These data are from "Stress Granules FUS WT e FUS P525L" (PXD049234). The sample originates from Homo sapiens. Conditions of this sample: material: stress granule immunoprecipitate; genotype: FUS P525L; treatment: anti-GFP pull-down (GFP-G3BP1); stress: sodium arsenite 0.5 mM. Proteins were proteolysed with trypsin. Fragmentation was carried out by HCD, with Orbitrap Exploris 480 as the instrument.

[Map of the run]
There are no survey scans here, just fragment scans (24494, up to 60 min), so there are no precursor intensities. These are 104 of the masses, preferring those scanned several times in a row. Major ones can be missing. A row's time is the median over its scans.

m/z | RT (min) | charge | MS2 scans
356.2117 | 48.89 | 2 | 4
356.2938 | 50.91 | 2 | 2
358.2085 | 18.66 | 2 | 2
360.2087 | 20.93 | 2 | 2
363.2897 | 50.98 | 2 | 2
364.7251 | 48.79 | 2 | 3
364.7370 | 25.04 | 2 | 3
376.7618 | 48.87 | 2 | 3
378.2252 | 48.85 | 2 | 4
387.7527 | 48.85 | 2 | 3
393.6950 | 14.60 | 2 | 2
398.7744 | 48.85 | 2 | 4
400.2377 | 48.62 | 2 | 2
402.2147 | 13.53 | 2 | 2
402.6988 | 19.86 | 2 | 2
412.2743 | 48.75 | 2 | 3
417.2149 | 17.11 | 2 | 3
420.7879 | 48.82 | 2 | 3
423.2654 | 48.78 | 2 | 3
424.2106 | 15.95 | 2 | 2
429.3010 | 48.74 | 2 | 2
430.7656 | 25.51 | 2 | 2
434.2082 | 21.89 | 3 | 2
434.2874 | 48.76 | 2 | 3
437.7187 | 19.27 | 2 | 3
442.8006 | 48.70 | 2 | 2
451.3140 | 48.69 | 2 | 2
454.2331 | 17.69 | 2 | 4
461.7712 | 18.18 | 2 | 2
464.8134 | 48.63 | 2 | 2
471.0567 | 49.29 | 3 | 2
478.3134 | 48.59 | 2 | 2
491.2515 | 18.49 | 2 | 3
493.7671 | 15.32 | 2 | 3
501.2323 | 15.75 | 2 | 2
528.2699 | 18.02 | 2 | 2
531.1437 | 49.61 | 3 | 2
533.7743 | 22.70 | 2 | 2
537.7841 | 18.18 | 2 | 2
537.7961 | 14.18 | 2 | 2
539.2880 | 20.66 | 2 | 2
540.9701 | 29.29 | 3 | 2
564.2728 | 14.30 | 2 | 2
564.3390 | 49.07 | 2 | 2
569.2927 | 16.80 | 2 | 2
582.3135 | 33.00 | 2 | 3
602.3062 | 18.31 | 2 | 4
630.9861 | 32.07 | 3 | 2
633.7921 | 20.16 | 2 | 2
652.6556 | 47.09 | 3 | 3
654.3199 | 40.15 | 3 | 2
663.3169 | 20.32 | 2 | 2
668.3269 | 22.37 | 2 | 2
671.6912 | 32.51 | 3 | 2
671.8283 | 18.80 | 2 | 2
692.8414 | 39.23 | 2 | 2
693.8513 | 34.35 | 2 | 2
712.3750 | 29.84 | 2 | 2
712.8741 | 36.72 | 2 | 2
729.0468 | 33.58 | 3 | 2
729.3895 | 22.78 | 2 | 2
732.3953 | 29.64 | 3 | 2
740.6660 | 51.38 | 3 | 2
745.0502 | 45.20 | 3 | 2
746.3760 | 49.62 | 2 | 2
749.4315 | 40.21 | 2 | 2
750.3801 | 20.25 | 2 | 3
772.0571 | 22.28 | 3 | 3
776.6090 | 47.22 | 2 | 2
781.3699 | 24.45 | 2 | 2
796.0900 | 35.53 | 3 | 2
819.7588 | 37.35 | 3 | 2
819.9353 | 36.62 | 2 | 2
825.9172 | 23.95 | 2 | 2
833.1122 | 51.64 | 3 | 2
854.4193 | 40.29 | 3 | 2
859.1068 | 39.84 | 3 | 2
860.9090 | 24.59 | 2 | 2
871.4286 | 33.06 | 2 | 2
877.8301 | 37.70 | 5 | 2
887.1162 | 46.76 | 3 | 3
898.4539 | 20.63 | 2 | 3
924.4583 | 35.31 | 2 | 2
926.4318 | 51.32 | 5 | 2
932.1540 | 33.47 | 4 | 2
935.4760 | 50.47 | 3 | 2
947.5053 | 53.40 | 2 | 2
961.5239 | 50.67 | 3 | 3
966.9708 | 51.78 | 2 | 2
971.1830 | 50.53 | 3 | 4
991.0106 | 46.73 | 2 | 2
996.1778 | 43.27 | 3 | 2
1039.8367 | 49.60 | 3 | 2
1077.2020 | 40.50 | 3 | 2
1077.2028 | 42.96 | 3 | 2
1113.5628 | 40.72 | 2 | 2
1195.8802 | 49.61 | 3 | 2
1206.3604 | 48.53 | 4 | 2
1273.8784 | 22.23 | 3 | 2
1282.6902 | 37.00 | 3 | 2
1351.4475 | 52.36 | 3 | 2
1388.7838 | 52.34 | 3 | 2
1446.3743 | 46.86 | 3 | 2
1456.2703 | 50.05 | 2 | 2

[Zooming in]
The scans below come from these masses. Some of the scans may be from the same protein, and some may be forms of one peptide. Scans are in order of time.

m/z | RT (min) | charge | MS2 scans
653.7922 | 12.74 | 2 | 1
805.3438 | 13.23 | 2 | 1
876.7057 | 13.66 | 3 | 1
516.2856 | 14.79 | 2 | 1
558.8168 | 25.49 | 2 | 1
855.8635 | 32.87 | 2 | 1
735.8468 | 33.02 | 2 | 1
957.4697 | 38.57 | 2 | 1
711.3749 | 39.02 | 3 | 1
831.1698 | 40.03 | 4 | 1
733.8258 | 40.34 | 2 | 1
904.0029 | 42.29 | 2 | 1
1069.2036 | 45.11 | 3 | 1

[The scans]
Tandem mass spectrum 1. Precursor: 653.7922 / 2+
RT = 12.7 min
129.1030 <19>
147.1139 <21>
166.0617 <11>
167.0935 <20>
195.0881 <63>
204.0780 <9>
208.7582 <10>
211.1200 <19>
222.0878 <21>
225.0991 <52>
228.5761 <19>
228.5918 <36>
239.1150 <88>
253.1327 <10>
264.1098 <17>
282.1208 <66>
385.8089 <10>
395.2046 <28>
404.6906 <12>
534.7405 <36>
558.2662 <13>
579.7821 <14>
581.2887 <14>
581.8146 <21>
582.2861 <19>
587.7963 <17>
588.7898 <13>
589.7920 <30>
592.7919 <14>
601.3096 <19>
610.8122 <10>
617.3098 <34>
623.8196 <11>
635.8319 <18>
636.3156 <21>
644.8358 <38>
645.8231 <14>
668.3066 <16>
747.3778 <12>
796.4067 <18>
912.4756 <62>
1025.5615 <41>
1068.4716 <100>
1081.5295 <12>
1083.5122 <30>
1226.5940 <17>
Peptide call: THPC[Carbamidomethyl]GHPC[Carbamidomethyl]GGVK
How sure: 90%
Close rivals: none
Protein: E3 ubiquitin-protein ligase MYCBP2 (MYCBP2, O75592)
Ions assigned: 129.1030 (y1-H2O+) | 147.1139 (y1+) | 211.1200 (a2+) | 239.1150 (b2+) | 534.7405 (y10++) | 617.3098 (y6+) | 1068.4716 (y10+)

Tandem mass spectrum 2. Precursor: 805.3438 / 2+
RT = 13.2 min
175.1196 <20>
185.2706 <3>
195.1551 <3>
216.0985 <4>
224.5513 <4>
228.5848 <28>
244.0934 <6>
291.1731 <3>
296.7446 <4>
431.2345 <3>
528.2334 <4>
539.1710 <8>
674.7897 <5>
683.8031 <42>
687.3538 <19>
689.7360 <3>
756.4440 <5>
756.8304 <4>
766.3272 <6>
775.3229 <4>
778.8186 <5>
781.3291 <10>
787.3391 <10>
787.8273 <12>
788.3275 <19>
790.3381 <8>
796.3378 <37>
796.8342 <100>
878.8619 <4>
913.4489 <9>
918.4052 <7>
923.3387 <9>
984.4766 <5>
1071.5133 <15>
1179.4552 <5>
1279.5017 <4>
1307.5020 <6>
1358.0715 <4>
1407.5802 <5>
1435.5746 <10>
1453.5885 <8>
Peptide call: NEGSESAPEGQAQQR with a sodium ion in place of a proton (+21.982 Da) (unlocalised)
How sure: 90%
Close rivals: none
Protein: Y-box-binding protein 1 (YBX1, P67809)
Ions assigned: 175.1196 (y1+) | 216.0985 (a2+) | 244.0934 (b2+) | 431.2345 (y3+) | 539.1710 (b5+) | 674.7897 (y13-H2O++) | 683.8031 (y13++) | 687.3538 (y6+) | 796.3378 (precursor-H2O++) | 796.8342 (precursor-NH3++) | 913.4489 (y8+) | 923.3387 (b9+) | 984.4766 (y9+) | 1071.5133 (y10+) | 1179.4552 (b12+) | 1307.5020 (b13+) | 1407.5802 (a14+) | 1435.5746 (b14+)

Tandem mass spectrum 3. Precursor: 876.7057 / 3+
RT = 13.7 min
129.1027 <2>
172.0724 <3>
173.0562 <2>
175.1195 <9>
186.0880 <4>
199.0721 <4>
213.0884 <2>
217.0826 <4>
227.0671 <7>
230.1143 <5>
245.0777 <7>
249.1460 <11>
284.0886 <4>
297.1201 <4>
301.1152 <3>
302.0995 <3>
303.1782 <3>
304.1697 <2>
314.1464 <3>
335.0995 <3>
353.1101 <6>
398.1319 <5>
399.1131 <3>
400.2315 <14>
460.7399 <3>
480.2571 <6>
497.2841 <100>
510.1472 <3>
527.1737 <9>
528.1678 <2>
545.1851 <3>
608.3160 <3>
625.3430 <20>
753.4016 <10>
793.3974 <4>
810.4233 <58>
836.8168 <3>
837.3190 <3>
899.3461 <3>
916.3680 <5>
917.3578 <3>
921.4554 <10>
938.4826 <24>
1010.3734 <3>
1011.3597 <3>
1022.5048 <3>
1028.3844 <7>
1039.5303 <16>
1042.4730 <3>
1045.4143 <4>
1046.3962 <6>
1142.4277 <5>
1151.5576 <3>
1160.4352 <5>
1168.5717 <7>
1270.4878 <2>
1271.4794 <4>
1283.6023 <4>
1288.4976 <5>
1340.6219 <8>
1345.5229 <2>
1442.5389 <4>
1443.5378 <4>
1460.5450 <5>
Peptide call: EDGNEEDKENQGDETQGQQPPQR
How sure: 99%
Close rivals: none
Protein: Y-box-binding protein 1 (YBX1, P67809)
Ions assigned: 172.0724 (int(GN)) | 173.0562 (int(DG)) | 175.1195 (y1+) | 186.0880 (int(QG)) | 217.0826 (a2+) | 227.0671 (b2-H2O+) | 230.1143 (int(TQ)) | 245.0777 (b2+) | 249.1460 (y4++) | 284.0886 (b3-H2O+) | 301.1152 (int(GNE)) | 302.0995 (b3+) | 303.1782 (y2+) | 314.1464 (int(QGQ)) | 398.1319 (b4-H2O+) | 399.1131 (b4-NH3+) | 400.2315 (y3+) | 480.2571 (y4-NH3+) | 497.2841 (y4+) | 527.1737 (b5-H2O+) | 545.1851 (b5+) | 608.3160 (y5-NH3+) | 625.3430 (y5+) | 753.4016 (y6+) | 793.3974 (y7-NH3+) | 810.4233 (y7+) | 836.8168 (b15-H2O++) | 837.3190 (b15-H2O++ isotope) | 899.3461 (b8-H2O+) | 917.3578 (b8+) | 921.4554 (y8-NH3+) | 938.4826 (y8+) | 1022.5048 (y9-NH3+) | 1028.3844 (b9-H2O+) | 1039.5303 (y9+) | 1042.4730 (y18++) | 1046.3962 (b9+) | 1142.4277 (b10-H2O+) | 1151.5576 (y10-NH3+) | 1160.4352 (b10+) | 1168.5717 (y10+) | 1270.4878 (b11-H2O+) | 1271.4794 (b11-NH3+) | 1283.6023 (y11+) | 1288.4976 (b11+) | 1340.6219 (y12+) | 1345.5229 (b12+) | 1442.5389 (b13-H2O+) | 1443.5378 (b13-H2O+ isotope) | 1460.5450 (b13+)

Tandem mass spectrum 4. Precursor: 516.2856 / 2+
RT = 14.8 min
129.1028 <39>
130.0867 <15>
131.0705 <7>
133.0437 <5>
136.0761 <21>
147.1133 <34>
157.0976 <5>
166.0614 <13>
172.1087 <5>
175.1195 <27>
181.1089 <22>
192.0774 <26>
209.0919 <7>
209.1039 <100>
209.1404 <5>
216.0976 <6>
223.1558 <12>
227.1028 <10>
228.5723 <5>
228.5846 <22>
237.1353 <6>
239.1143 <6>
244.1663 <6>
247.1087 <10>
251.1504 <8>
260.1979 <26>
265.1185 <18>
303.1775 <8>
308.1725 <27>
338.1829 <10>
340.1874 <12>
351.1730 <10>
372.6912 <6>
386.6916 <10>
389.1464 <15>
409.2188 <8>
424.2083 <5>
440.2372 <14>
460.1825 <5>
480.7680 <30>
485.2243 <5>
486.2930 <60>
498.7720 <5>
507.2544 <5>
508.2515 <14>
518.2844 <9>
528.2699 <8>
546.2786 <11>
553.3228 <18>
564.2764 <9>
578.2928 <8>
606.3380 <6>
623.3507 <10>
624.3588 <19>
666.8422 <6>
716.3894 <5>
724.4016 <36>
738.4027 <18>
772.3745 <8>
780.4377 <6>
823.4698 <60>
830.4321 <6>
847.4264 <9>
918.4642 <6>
Peptide call: AHVTHPELK
How sure: 99%
Close rivals: none
Protein: Ribosome biogenesis protein NSA2 homolog (NSA2, O95478)
Ions assigned: 129.1028 (y1-H2O+) | 130.0867 (y1-NH3+) | 147.1133 (y1+) | 181.1089 (a2+) | 209.0919 (int(PE-H2O)) | 209.1039 (b2+) | 209.1404 (int(HV-CO)) | 227.1028 (int(PE)) | 237.1353 (int(HV)) | 239.1143 (int(TH)) | 260.1979 (y2+) | 303.1775 (y5-H2O++) | 308.1725 (b3+) | 338.1829 (int(HVT)) | 340.1874 (int(PEL)) | 386.6916 (b7++) | 409.2188 (b4+) | 480.7680 (y8++) | 486.2930 (y4+) | 518.2844 (a5+) | 528.2699 (b5-H2O+) | 546.2786 (b5+) | 623.3507 (y5+) | 724.4016 (y6+) | 772.3745 (b7+) | 823.4698 (y7+)

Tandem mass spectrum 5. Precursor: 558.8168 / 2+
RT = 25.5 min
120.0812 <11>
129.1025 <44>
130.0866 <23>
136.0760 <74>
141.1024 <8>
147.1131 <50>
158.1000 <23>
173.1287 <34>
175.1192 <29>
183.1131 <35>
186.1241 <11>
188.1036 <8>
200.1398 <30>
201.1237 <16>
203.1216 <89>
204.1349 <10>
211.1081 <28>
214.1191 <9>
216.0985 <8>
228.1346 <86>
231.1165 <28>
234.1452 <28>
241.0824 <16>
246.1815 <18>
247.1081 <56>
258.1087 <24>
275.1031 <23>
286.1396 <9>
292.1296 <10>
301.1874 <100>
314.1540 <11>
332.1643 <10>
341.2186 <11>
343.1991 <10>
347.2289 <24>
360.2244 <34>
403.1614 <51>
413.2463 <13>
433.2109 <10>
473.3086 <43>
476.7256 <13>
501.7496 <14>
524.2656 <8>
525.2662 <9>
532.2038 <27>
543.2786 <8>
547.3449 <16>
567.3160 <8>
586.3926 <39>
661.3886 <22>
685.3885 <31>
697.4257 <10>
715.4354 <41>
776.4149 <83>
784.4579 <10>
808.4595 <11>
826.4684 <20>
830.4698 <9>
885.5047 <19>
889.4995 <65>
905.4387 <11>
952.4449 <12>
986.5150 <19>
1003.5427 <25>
Peptide call: LNLN[Deamidated]NTVLSK
How sure: 95%
Close rivals: none
Protein: Bifunctional glutamate/proline--tRNA ligase (EPRS1, P07814)
Ions assigned: 129.1025 (y1-H2O+) | 130.0866 (y1-NH3+) | 147.1131 (y1+) | 200.1398 (a2+) | 211.1081 (b2-NH3+) | 228.1346 (b2+) | 234.1452 (y2+) | 341.2186 (b3+) | 347.2289 (y3+) | 547.3449 (y5+) | 661.3886 (y6+) | 776.4149 (y7+) | 889.4995 (y8+) | 986.5150 (y9-NH3+) | 1003.5427 (y9+)

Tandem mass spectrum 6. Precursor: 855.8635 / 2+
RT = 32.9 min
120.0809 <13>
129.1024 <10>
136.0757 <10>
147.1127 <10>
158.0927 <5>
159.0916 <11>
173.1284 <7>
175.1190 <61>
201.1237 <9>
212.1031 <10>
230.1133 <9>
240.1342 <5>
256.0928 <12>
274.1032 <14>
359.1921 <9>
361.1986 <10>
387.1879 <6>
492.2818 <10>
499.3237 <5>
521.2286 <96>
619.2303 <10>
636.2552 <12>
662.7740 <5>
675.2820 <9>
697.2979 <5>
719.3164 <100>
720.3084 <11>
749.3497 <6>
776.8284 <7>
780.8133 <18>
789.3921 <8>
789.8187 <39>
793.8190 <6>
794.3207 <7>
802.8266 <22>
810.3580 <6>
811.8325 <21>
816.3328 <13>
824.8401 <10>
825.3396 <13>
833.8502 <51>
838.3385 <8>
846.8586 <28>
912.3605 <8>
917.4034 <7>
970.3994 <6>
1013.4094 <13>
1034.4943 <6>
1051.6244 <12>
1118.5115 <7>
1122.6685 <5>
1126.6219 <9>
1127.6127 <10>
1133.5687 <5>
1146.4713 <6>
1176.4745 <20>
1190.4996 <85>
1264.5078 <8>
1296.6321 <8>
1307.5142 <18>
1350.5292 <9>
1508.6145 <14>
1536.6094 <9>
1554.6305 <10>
Peptide call: no confident match

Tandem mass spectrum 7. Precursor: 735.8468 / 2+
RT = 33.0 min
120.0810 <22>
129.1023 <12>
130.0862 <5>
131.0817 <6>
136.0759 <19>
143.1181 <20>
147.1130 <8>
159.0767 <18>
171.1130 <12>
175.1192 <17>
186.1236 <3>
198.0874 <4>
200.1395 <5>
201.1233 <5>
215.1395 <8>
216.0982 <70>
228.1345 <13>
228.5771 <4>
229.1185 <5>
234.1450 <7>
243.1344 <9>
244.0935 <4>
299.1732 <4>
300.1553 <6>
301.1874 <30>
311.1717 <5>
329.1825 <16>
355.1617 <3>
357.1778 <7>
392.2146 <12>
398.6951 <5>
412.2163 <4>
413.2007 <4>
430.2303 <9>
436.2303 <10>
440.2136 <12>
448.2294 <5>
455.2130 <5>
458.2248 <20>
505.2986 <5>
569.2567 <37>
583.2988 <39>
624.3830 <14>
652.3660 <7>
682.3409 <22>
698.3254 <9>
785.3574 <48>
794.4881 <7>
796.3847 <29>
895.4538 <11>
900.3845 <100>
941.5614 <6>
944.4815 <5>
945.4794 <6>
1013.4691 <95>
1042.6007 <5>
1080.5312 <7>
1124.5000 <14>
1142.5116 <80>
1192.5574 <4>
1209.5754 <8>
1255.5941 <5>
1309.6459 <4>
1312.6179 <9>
Peptide call: TGGLEIDSDFGGFR
How sure: 99%
Close rivals: none
Protein: Apoptosis-inducing factor 1, mitochondrial (AIFM1, O95831)
Ions assigned: 120.0810 (F immonium) | 131.0817 (a2+) | 143.1181 (int(GL-CO)) | 159.0767 (b2+) | 171.1130 (int(GL)) | 175.1192 (y1+) | 198.0874 (b3-H2O+) | 201.1233 (int(ID-CO)) | 215.1395 (int(LE-CO)) | 216.0982 (b3+) | 228.1345 (int(GGL)) | 229.1185 (int(ID)) | 243.1344 (int(LE)) | 300.1553 (int(GLE)) | 301.1874 (a4+) | 311.1717 (b4-H2O+) | 329.1825 (b4+) | 357.1778 (int(GGLE)) | 430.2303 (a5+) | 436.2303 (y4+) | 440.2136 (b5-H2O+) | 458.2248 (b5+) | 583.2988 (y5+) | 698.3254 (y6+) | 785.3574 (y7+) | 900.3845 (y8+) | 1013.4691 (y9+) | 1124.5000 (y10-H2O+) | 1142.5116 (y10+) | 1255.5941 (y11+) | 1312.6179 (y12+)

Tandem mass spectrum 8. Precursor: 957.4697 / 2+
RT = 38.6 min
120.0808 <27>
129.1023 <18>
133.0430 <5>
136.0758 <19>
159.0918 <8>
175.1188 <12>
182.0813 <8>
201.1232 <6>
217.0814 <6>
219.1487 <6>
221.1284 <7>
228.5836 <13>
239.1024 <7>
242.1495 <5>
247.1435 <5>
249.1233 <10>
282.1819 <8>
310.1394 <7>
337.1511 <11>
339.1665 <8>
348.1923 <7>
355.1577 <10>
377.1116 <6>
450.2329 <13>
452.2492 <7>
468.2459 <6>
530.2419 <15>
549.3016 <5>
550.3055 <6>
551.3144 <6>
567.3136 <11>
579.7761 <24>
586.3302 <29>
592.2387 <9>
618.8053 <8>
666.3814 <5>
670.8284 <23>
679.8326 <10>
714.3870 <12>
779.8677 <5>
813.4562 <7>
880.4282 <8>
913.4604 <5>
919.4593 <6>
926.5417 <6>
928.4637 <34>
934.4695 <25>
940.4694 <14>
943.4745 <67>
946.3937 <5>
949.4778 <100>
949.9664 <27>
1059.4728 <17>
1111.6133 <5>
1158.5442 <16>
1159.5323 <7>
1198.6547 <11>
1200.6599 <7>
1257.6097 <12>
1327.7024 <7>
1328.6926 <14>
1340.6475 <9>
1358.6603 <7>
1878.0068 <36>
Peptide call: SEC[Carbamidomethyl]SKPEQLVVTFVAGY
How sure: 99%
Close rivals: none
Protein: Solute carrier family 25 member 3 (SLC25A3, Q00325)
Ions assigned: 120.0808 (F immonium) | 133.0430 (C(cam) immonium) | 136.0758 (Y immonium) | 182.0813 (y1+) | 217.0814 (b2+) | 239.1024 (y2+) | 310.1394 (y3+) | 337.1511 (int(PEQ-H2O)) | 348.1923 (int(VTF)) | 355.1577 (int(PEQ)) | 377.1116 (b3+) | 468.2459 (int(PEQL)) | 530.2419 (b9++) | 567.3136 (int(PEQLV)) | 579.7761 (b10++) | 592.2387 (b5+) | 666.3814 (int(PEQLVV)) | 670.8284 (b12-H2O++) | 679.8326 (b12++) | 946.3937 (b8+) | 1059.4728 (b9+) | 1158.5442 (b10+) | 1257.6097 (b11+) | 1340.6475 (b12-H2O+) | 1358.6603 (b12+)

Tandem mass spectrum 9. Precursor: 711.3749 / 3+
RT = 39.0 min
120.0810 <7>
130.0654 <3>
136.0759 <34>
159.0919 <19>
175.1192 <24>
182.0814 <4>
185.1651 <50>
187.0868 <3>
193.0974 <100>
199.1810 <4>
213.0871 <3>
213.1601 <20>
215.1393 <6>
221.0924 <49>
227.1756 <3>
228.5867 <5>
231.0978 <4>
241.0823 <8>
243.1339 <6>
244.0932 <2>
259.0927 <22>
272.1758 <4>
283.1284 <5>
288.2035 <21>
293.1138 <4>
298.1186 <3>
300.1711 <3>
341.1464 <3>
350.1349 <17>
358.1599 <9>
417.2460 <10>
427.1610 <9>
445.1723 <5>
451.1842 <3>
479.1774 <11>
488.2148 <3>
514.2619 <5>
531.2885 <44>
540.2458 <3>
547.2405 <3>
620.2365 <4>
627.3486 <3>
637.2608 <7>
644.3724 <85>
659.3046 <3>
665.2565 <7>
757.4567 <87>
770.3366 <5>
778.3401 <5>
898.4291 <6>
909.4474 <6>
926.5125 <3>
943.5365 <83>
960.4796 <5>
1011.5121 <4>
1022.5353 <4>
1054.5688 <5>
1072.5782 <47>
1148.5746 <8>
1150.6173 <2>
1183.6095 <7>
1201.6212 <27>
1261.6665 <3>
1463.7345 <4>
Peptide call: VILEDVAMLHIKPDQFTY
How sure: 99%
Close rivals: none
Protein: Bifunctional glutamate/proline--tRNA ligase (EPRS1, P07814)
Ions assigned: 120.0810 (F immonium) | 136.0759 (Y immonium) | 182.0814 (y1+) | 185.1651 (a2+) | 213.1601 (b2+) | 283.1284 (y2+) | 540.2458 (y4-H2O+) | 770.3366 (y6+) | 898.4291 (y7+) | 960.4796 (y16++) | 1011.5121 (y8+) | 1148.5746 (y9+) | 1261.6665 (y10+) | 1463.7345 (y12+)

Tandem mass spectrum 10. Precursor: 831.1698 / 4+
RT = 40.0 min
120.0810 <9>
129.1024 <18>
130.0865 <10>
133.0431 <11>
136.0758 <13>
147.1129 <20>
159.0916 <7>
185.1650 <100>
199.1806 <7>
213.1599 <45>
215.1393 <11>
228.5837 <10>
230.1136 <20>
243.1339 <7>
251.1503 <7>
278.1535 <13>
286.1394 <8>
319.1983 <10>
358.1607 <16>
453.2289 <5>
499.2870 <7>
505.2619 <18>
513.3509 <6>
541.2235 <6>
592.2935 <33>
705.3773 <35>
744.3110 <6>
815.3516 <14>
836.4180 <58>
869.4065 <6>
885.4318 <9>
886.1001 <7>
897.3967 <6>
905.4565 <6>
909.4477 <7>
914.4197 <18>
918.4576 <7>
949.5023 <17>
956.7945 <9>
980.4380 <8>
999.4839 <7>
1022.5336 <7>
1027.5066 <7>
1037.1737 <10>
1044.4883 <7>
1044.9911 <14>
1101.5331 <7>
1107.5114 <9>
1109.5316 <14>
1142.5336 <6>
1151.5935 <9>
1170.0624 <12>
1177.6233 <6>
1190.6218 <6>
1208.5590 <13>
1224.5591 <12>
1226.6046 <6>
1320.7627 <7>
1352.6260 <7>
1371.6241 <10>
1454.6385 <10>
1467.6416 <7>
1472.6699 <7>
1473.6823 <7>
Against scan 9, this peptide measures about 1189.55 Da heavier. Recurring here: scan 9's b2+. Moved by the same mass: scan 9's y1+ to 1371.6241 (y11+ here), y2+ to 1472.6699 (y12+ here).
Peptide call: VILEDVAMLHIKPDQFTYTSDHFETIMK
How sure: 90%
Close rivals: none
Protein: Bifunctional glutamate/proline--tRNA ligase (EPRS1, P07814)
Ions assigned: 120.0810 (F immonium) | 129.1024 (y1-H2O+) | 130.0865 (y1-NH3+) | 136.0758 (Y immonium) | 147.1129 (y1+) | 185.1650 (a2+) | 213.1599 (b2+) | 215.1393 (int(TI)) | 243.1339 (int(LE)) | 251.1503 (int(LH)) | 278.1535 (y2+) | 286.1394 (int(DVA)) | 358.1607 (int(LED)) | 453.2289 (y7++) | 705.3773 (b18+++) | 905.4565 (y7+) | 980.4380 (y16++) | 999.4839 (y25+++) | 1037.1737 (y26+++) | 1044.4883 (y17++) | 1044.9911 (y17++ isotope) | 1107.5114 (y9+) | 1151.5935 (b20++) | 1208.5590 (y10+) | 1371.6241 (y11+) | 1472.6699 (y12+) | 1473.6823 (y12+ isotope)
Likely co-fragmented peptide: AEGSDVANAVLDGADC[Carbamidomethyl]IMLSGETAK (3+, m/z 832.05): 319.1983 (y3+) | 505.2619 (y5+) | 592.2935 (y6+) | 744.3110 (b8+) | 815.3516 (b9+) | 836.4180 (y8+) | 914.4197 (b10+) | 949.5023 (y9+) | 1027.5066 (b11+) | 1109.5316 (y10+) | 1142.5336 (b12+) | 1224.5591 (y11+) | 1352.6260 (y13+) | 1467.6416 (y14+)

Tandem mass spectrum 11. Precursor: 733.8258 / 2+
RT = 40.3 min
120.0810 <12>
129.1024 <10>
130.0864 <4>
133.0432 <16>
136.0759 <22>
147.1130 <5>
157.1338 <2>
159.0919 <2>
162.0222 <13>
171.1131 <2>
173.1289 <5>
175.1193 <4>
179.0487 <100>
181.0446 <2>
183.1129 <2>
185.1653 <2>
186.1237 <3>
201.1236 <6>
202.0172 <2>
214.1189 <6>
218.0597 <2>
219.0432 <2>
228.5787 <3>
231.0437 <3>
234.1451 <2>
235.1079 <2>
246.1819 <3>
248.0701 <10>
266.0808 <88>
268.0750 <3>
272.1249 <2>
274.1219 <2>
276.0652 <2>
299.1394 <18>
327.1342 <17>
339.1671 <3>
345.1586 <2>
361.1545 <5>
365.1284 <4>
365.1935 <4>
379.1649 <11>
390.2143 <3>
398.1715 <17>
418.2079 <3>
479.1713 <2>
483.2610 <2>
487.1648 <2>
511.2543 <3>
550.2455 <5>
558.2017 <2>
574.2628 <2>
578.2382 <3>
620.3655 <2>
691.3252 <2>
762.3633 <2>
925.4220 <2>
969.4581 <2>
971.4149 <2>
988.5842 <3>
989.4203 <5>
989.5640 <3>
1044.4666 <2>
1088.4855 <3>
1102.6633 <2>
Peptide call: YYALC[Carbamidomethyl]GFGGVLSC[Carbamidomethyl]
How sure: 99%
Close rivals: none
Protein: a variant or close relative of Solute carrier family 25 member 3 (SLC25A3, Q00325)
Ions assigned: 120.0810 (F immonium) | 133.0432 (C(cam) immonium) | 136.0759 (Y immonium) | 173.1289 (int(LS-CO)) | 179.0487 (y1+) | 183.1129 (int(LS-H2O)) | 201.1236 (int(LS)) | 214.1189 (int(GGV)) | 218.0597 (int(C[Carbamidomethyl]G)) | 235.1079 (int(YA)) | 248.0701 (y2-H2O+) | 266.0808 (y2+) | 274.1219 (int(LC[Carbamidomethyl])) | 299.1394 (a2+) | 327.1342 (b2+) | 345.1586 (int(ALC[Carbamidomethyl])) | 361.1545 (y3-H2O+) | 365.1284 (int(C[Carbamidomethyl]GF)) | 379.1649 (y3+) | 398.1715 (b3+) | 483.2610 (a4+) | 511.2543 (b4+) | 574.2628 (y6-H2O+) | 971.4149 (b9-H2O+) | 989.4203 (b9+) | 1088.4855 (b10+)

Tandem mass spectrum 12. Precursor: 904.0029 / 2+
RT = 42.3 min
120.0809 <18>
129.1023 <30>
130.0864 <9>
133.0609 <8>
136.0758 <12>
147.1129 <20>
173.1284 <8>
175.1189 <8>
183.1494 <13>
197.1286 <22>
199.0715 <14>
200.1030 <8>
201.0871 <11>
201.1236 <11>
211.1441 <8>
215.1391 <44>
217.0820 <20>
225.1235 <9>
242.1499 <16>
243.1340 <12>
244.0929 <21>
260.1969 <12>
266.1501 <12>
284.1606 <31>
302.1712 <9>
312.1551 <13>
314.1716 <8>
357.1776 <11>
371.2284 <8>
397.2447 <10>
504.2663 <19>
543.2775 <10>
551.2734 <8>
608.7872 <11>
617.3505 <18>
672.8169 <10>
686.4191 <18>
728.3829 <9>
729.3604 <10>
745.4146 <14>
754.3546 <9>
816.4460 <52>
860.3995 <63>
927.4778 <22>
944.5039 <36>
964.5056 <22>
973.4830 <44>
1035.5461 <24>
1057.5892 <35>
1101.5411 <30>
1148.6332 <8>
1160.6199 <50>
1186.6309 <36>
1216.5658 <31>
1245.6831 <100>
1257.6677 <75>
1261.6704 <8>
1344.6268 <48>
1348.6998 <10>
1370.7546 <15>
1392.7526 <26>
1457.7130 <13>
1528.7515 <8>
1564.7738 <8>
Peptide call: LTSIFPIAYDGEVLLR
How sure: 99%
Close rivals: none
Protein: E3 ubiquitin-protein ligase MYCBP2 (MYCBP2, O75592)
Ions assigned: 120.0809 (F immonium) | 136.0758 (Y immonium) | 175.1189 (y1+) | 197.1286 (b2-H2O+) | 215.1391 (b2+) | 284.1606 (b3-H2O+) | 302.1712 (b3+) | 397.2447 (b4-H2O+) | 686.4191 (y6+) | 964.5056 (y8+) | 1035.5461 (y9+) | 1148.6332 (y10+) | 1245.6831 (y11+) | 1392.7526 (y12+)
Likely co-fragmented peptide: EISESTPVEEVEALFK (2+, m/z 903.95): 147.1129 (y1+) | 243.1340 (b2+) | 1160.6199 (y10+) | 1261.6704 (y11+) | 1348.6998 (y12+) | 1564.7738 (y14+)

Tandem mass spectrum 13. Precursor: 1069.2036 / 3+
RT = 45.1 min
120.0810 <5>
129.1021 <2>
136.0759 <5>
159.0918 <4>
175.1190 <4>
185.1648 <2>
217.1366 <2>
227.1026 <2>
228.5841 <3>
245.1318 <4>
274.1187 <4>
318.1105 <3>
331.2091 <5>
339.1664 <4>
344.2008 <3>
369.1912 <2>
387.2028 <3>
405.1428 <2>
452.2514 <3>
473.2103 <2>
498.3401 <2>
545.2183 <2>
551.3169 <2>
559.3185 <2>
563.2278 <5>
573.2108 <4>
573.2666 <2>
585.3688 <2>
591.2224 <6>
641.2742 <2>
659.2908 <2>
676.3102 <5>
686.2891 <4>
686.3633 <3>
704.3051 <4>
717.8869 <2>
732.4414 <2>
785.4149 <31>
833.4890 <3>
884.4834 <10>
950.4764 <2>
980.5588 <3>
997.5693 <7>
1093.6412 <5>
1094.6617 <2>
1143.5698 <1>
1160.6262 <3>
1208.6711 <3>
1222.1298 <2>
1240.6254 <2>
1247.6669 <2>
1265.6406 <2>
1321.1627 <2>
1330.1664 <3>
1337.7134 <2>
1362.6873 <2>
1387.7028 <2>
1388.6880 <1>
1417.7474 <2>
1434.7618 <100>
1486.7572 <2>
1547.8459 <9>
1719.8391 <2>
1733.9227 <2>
Peptide call: LMVVGDAPESIQFVLDEDSYLVPELDGVR
How sure: 99%
Close rivals: none
Protein: Vacuolar protein sorting-associated protein 16 homolog (VPS16, Q9H269)
Ions assigned: 120.0810 (F immonium) | 136.0759 (Y immonium) | 175.1190 (y1+) | 217.1366 (a2+) | 245.1318 (b2+) | 331.2091 (y3+) | 344.2008 (b3+) | 559.3185 (y5+) | 785.4149 (y7+) | 884.4834 (y8+) | 997.5693 (y9+) | 1160.6262 (y10+) | 1240.6254 (b12+) | 1247.6669 (y11+) | 1362.6873 (y12+) | 1387.7028 (b13+) | 1486.7572 (b14+) | 1719.8391 (y15+)

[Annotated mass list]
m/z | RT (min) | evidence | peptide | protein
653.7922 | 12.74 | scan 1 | THPC[Carbamidomethyl]GHPC[Carbamidomethyl]GGVK | MYCBP2
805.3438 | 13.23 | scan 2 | NEGSESAPEGQAQQR with a sodium ion in place of a proton (+21.982 Da) (unlocalised) | YBX1
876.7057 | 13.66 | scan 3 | EDGNEEDKENQGDETQGQQPPQR | YBX1
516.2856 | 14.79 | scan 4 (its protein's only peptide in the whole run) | AHVTHPELK | NSA2 (rests on one peptide)
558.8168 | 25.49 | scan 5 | LNLN[Deamidated]NTVLSK | EPRS1
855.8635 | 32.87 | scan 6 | unknown | -
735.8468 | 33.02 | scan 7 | TGGLEIDSDFGGFR | AIFM1
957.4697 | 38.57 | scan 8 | SEC[Carbamidomethyl]SKPEQLVVTFVAGY | SLC25A3
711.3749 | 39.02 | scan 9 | VILEDVAMLHIKPDQFTY | EPRS1
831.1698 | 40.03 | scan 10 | VILEDVAMLHIKPDQFTYTSDHFETIMK | EPRS1
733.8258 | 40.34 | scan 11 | YYALC[Carbamidomethyl]GFGGVLSC[Carbamidomethyl] | a variant or close relative of SLC25A3
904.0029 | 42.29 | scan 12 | LTSIFPIAYDGEVLLR | MYCBP2
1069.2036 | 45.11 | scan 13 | LMVVGDAPESIQFVLDEDSYLVPELDGVR | VPS16

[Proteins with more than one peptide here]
- Scans 1 and 12: 2 peptides of E3 ubiquitin-protein ligase MYCBP2 (MYCBP2, O75592). These scans cover residues 1602-1617 and 4390-4401 of its 4678 residues.
- Scans 2 and 3: 2 peptides of Y-box-binding protein 1 (YBX1, P67809). These scans cover residues 171-185 and 257-279 of its 324 residues.
- Scans 5, 9 and 10: 3 peptides of Bifunctional glutamate/proline--tRNA ligase (EPRS1, P07814). These scans cover residues 251-278 and 426-435 of its 1512 residues.
- Scans 8 and 11: 2 peptides of Solute carrier family 25 member 3 (SLC25A3, Q00325) or of its close relatives.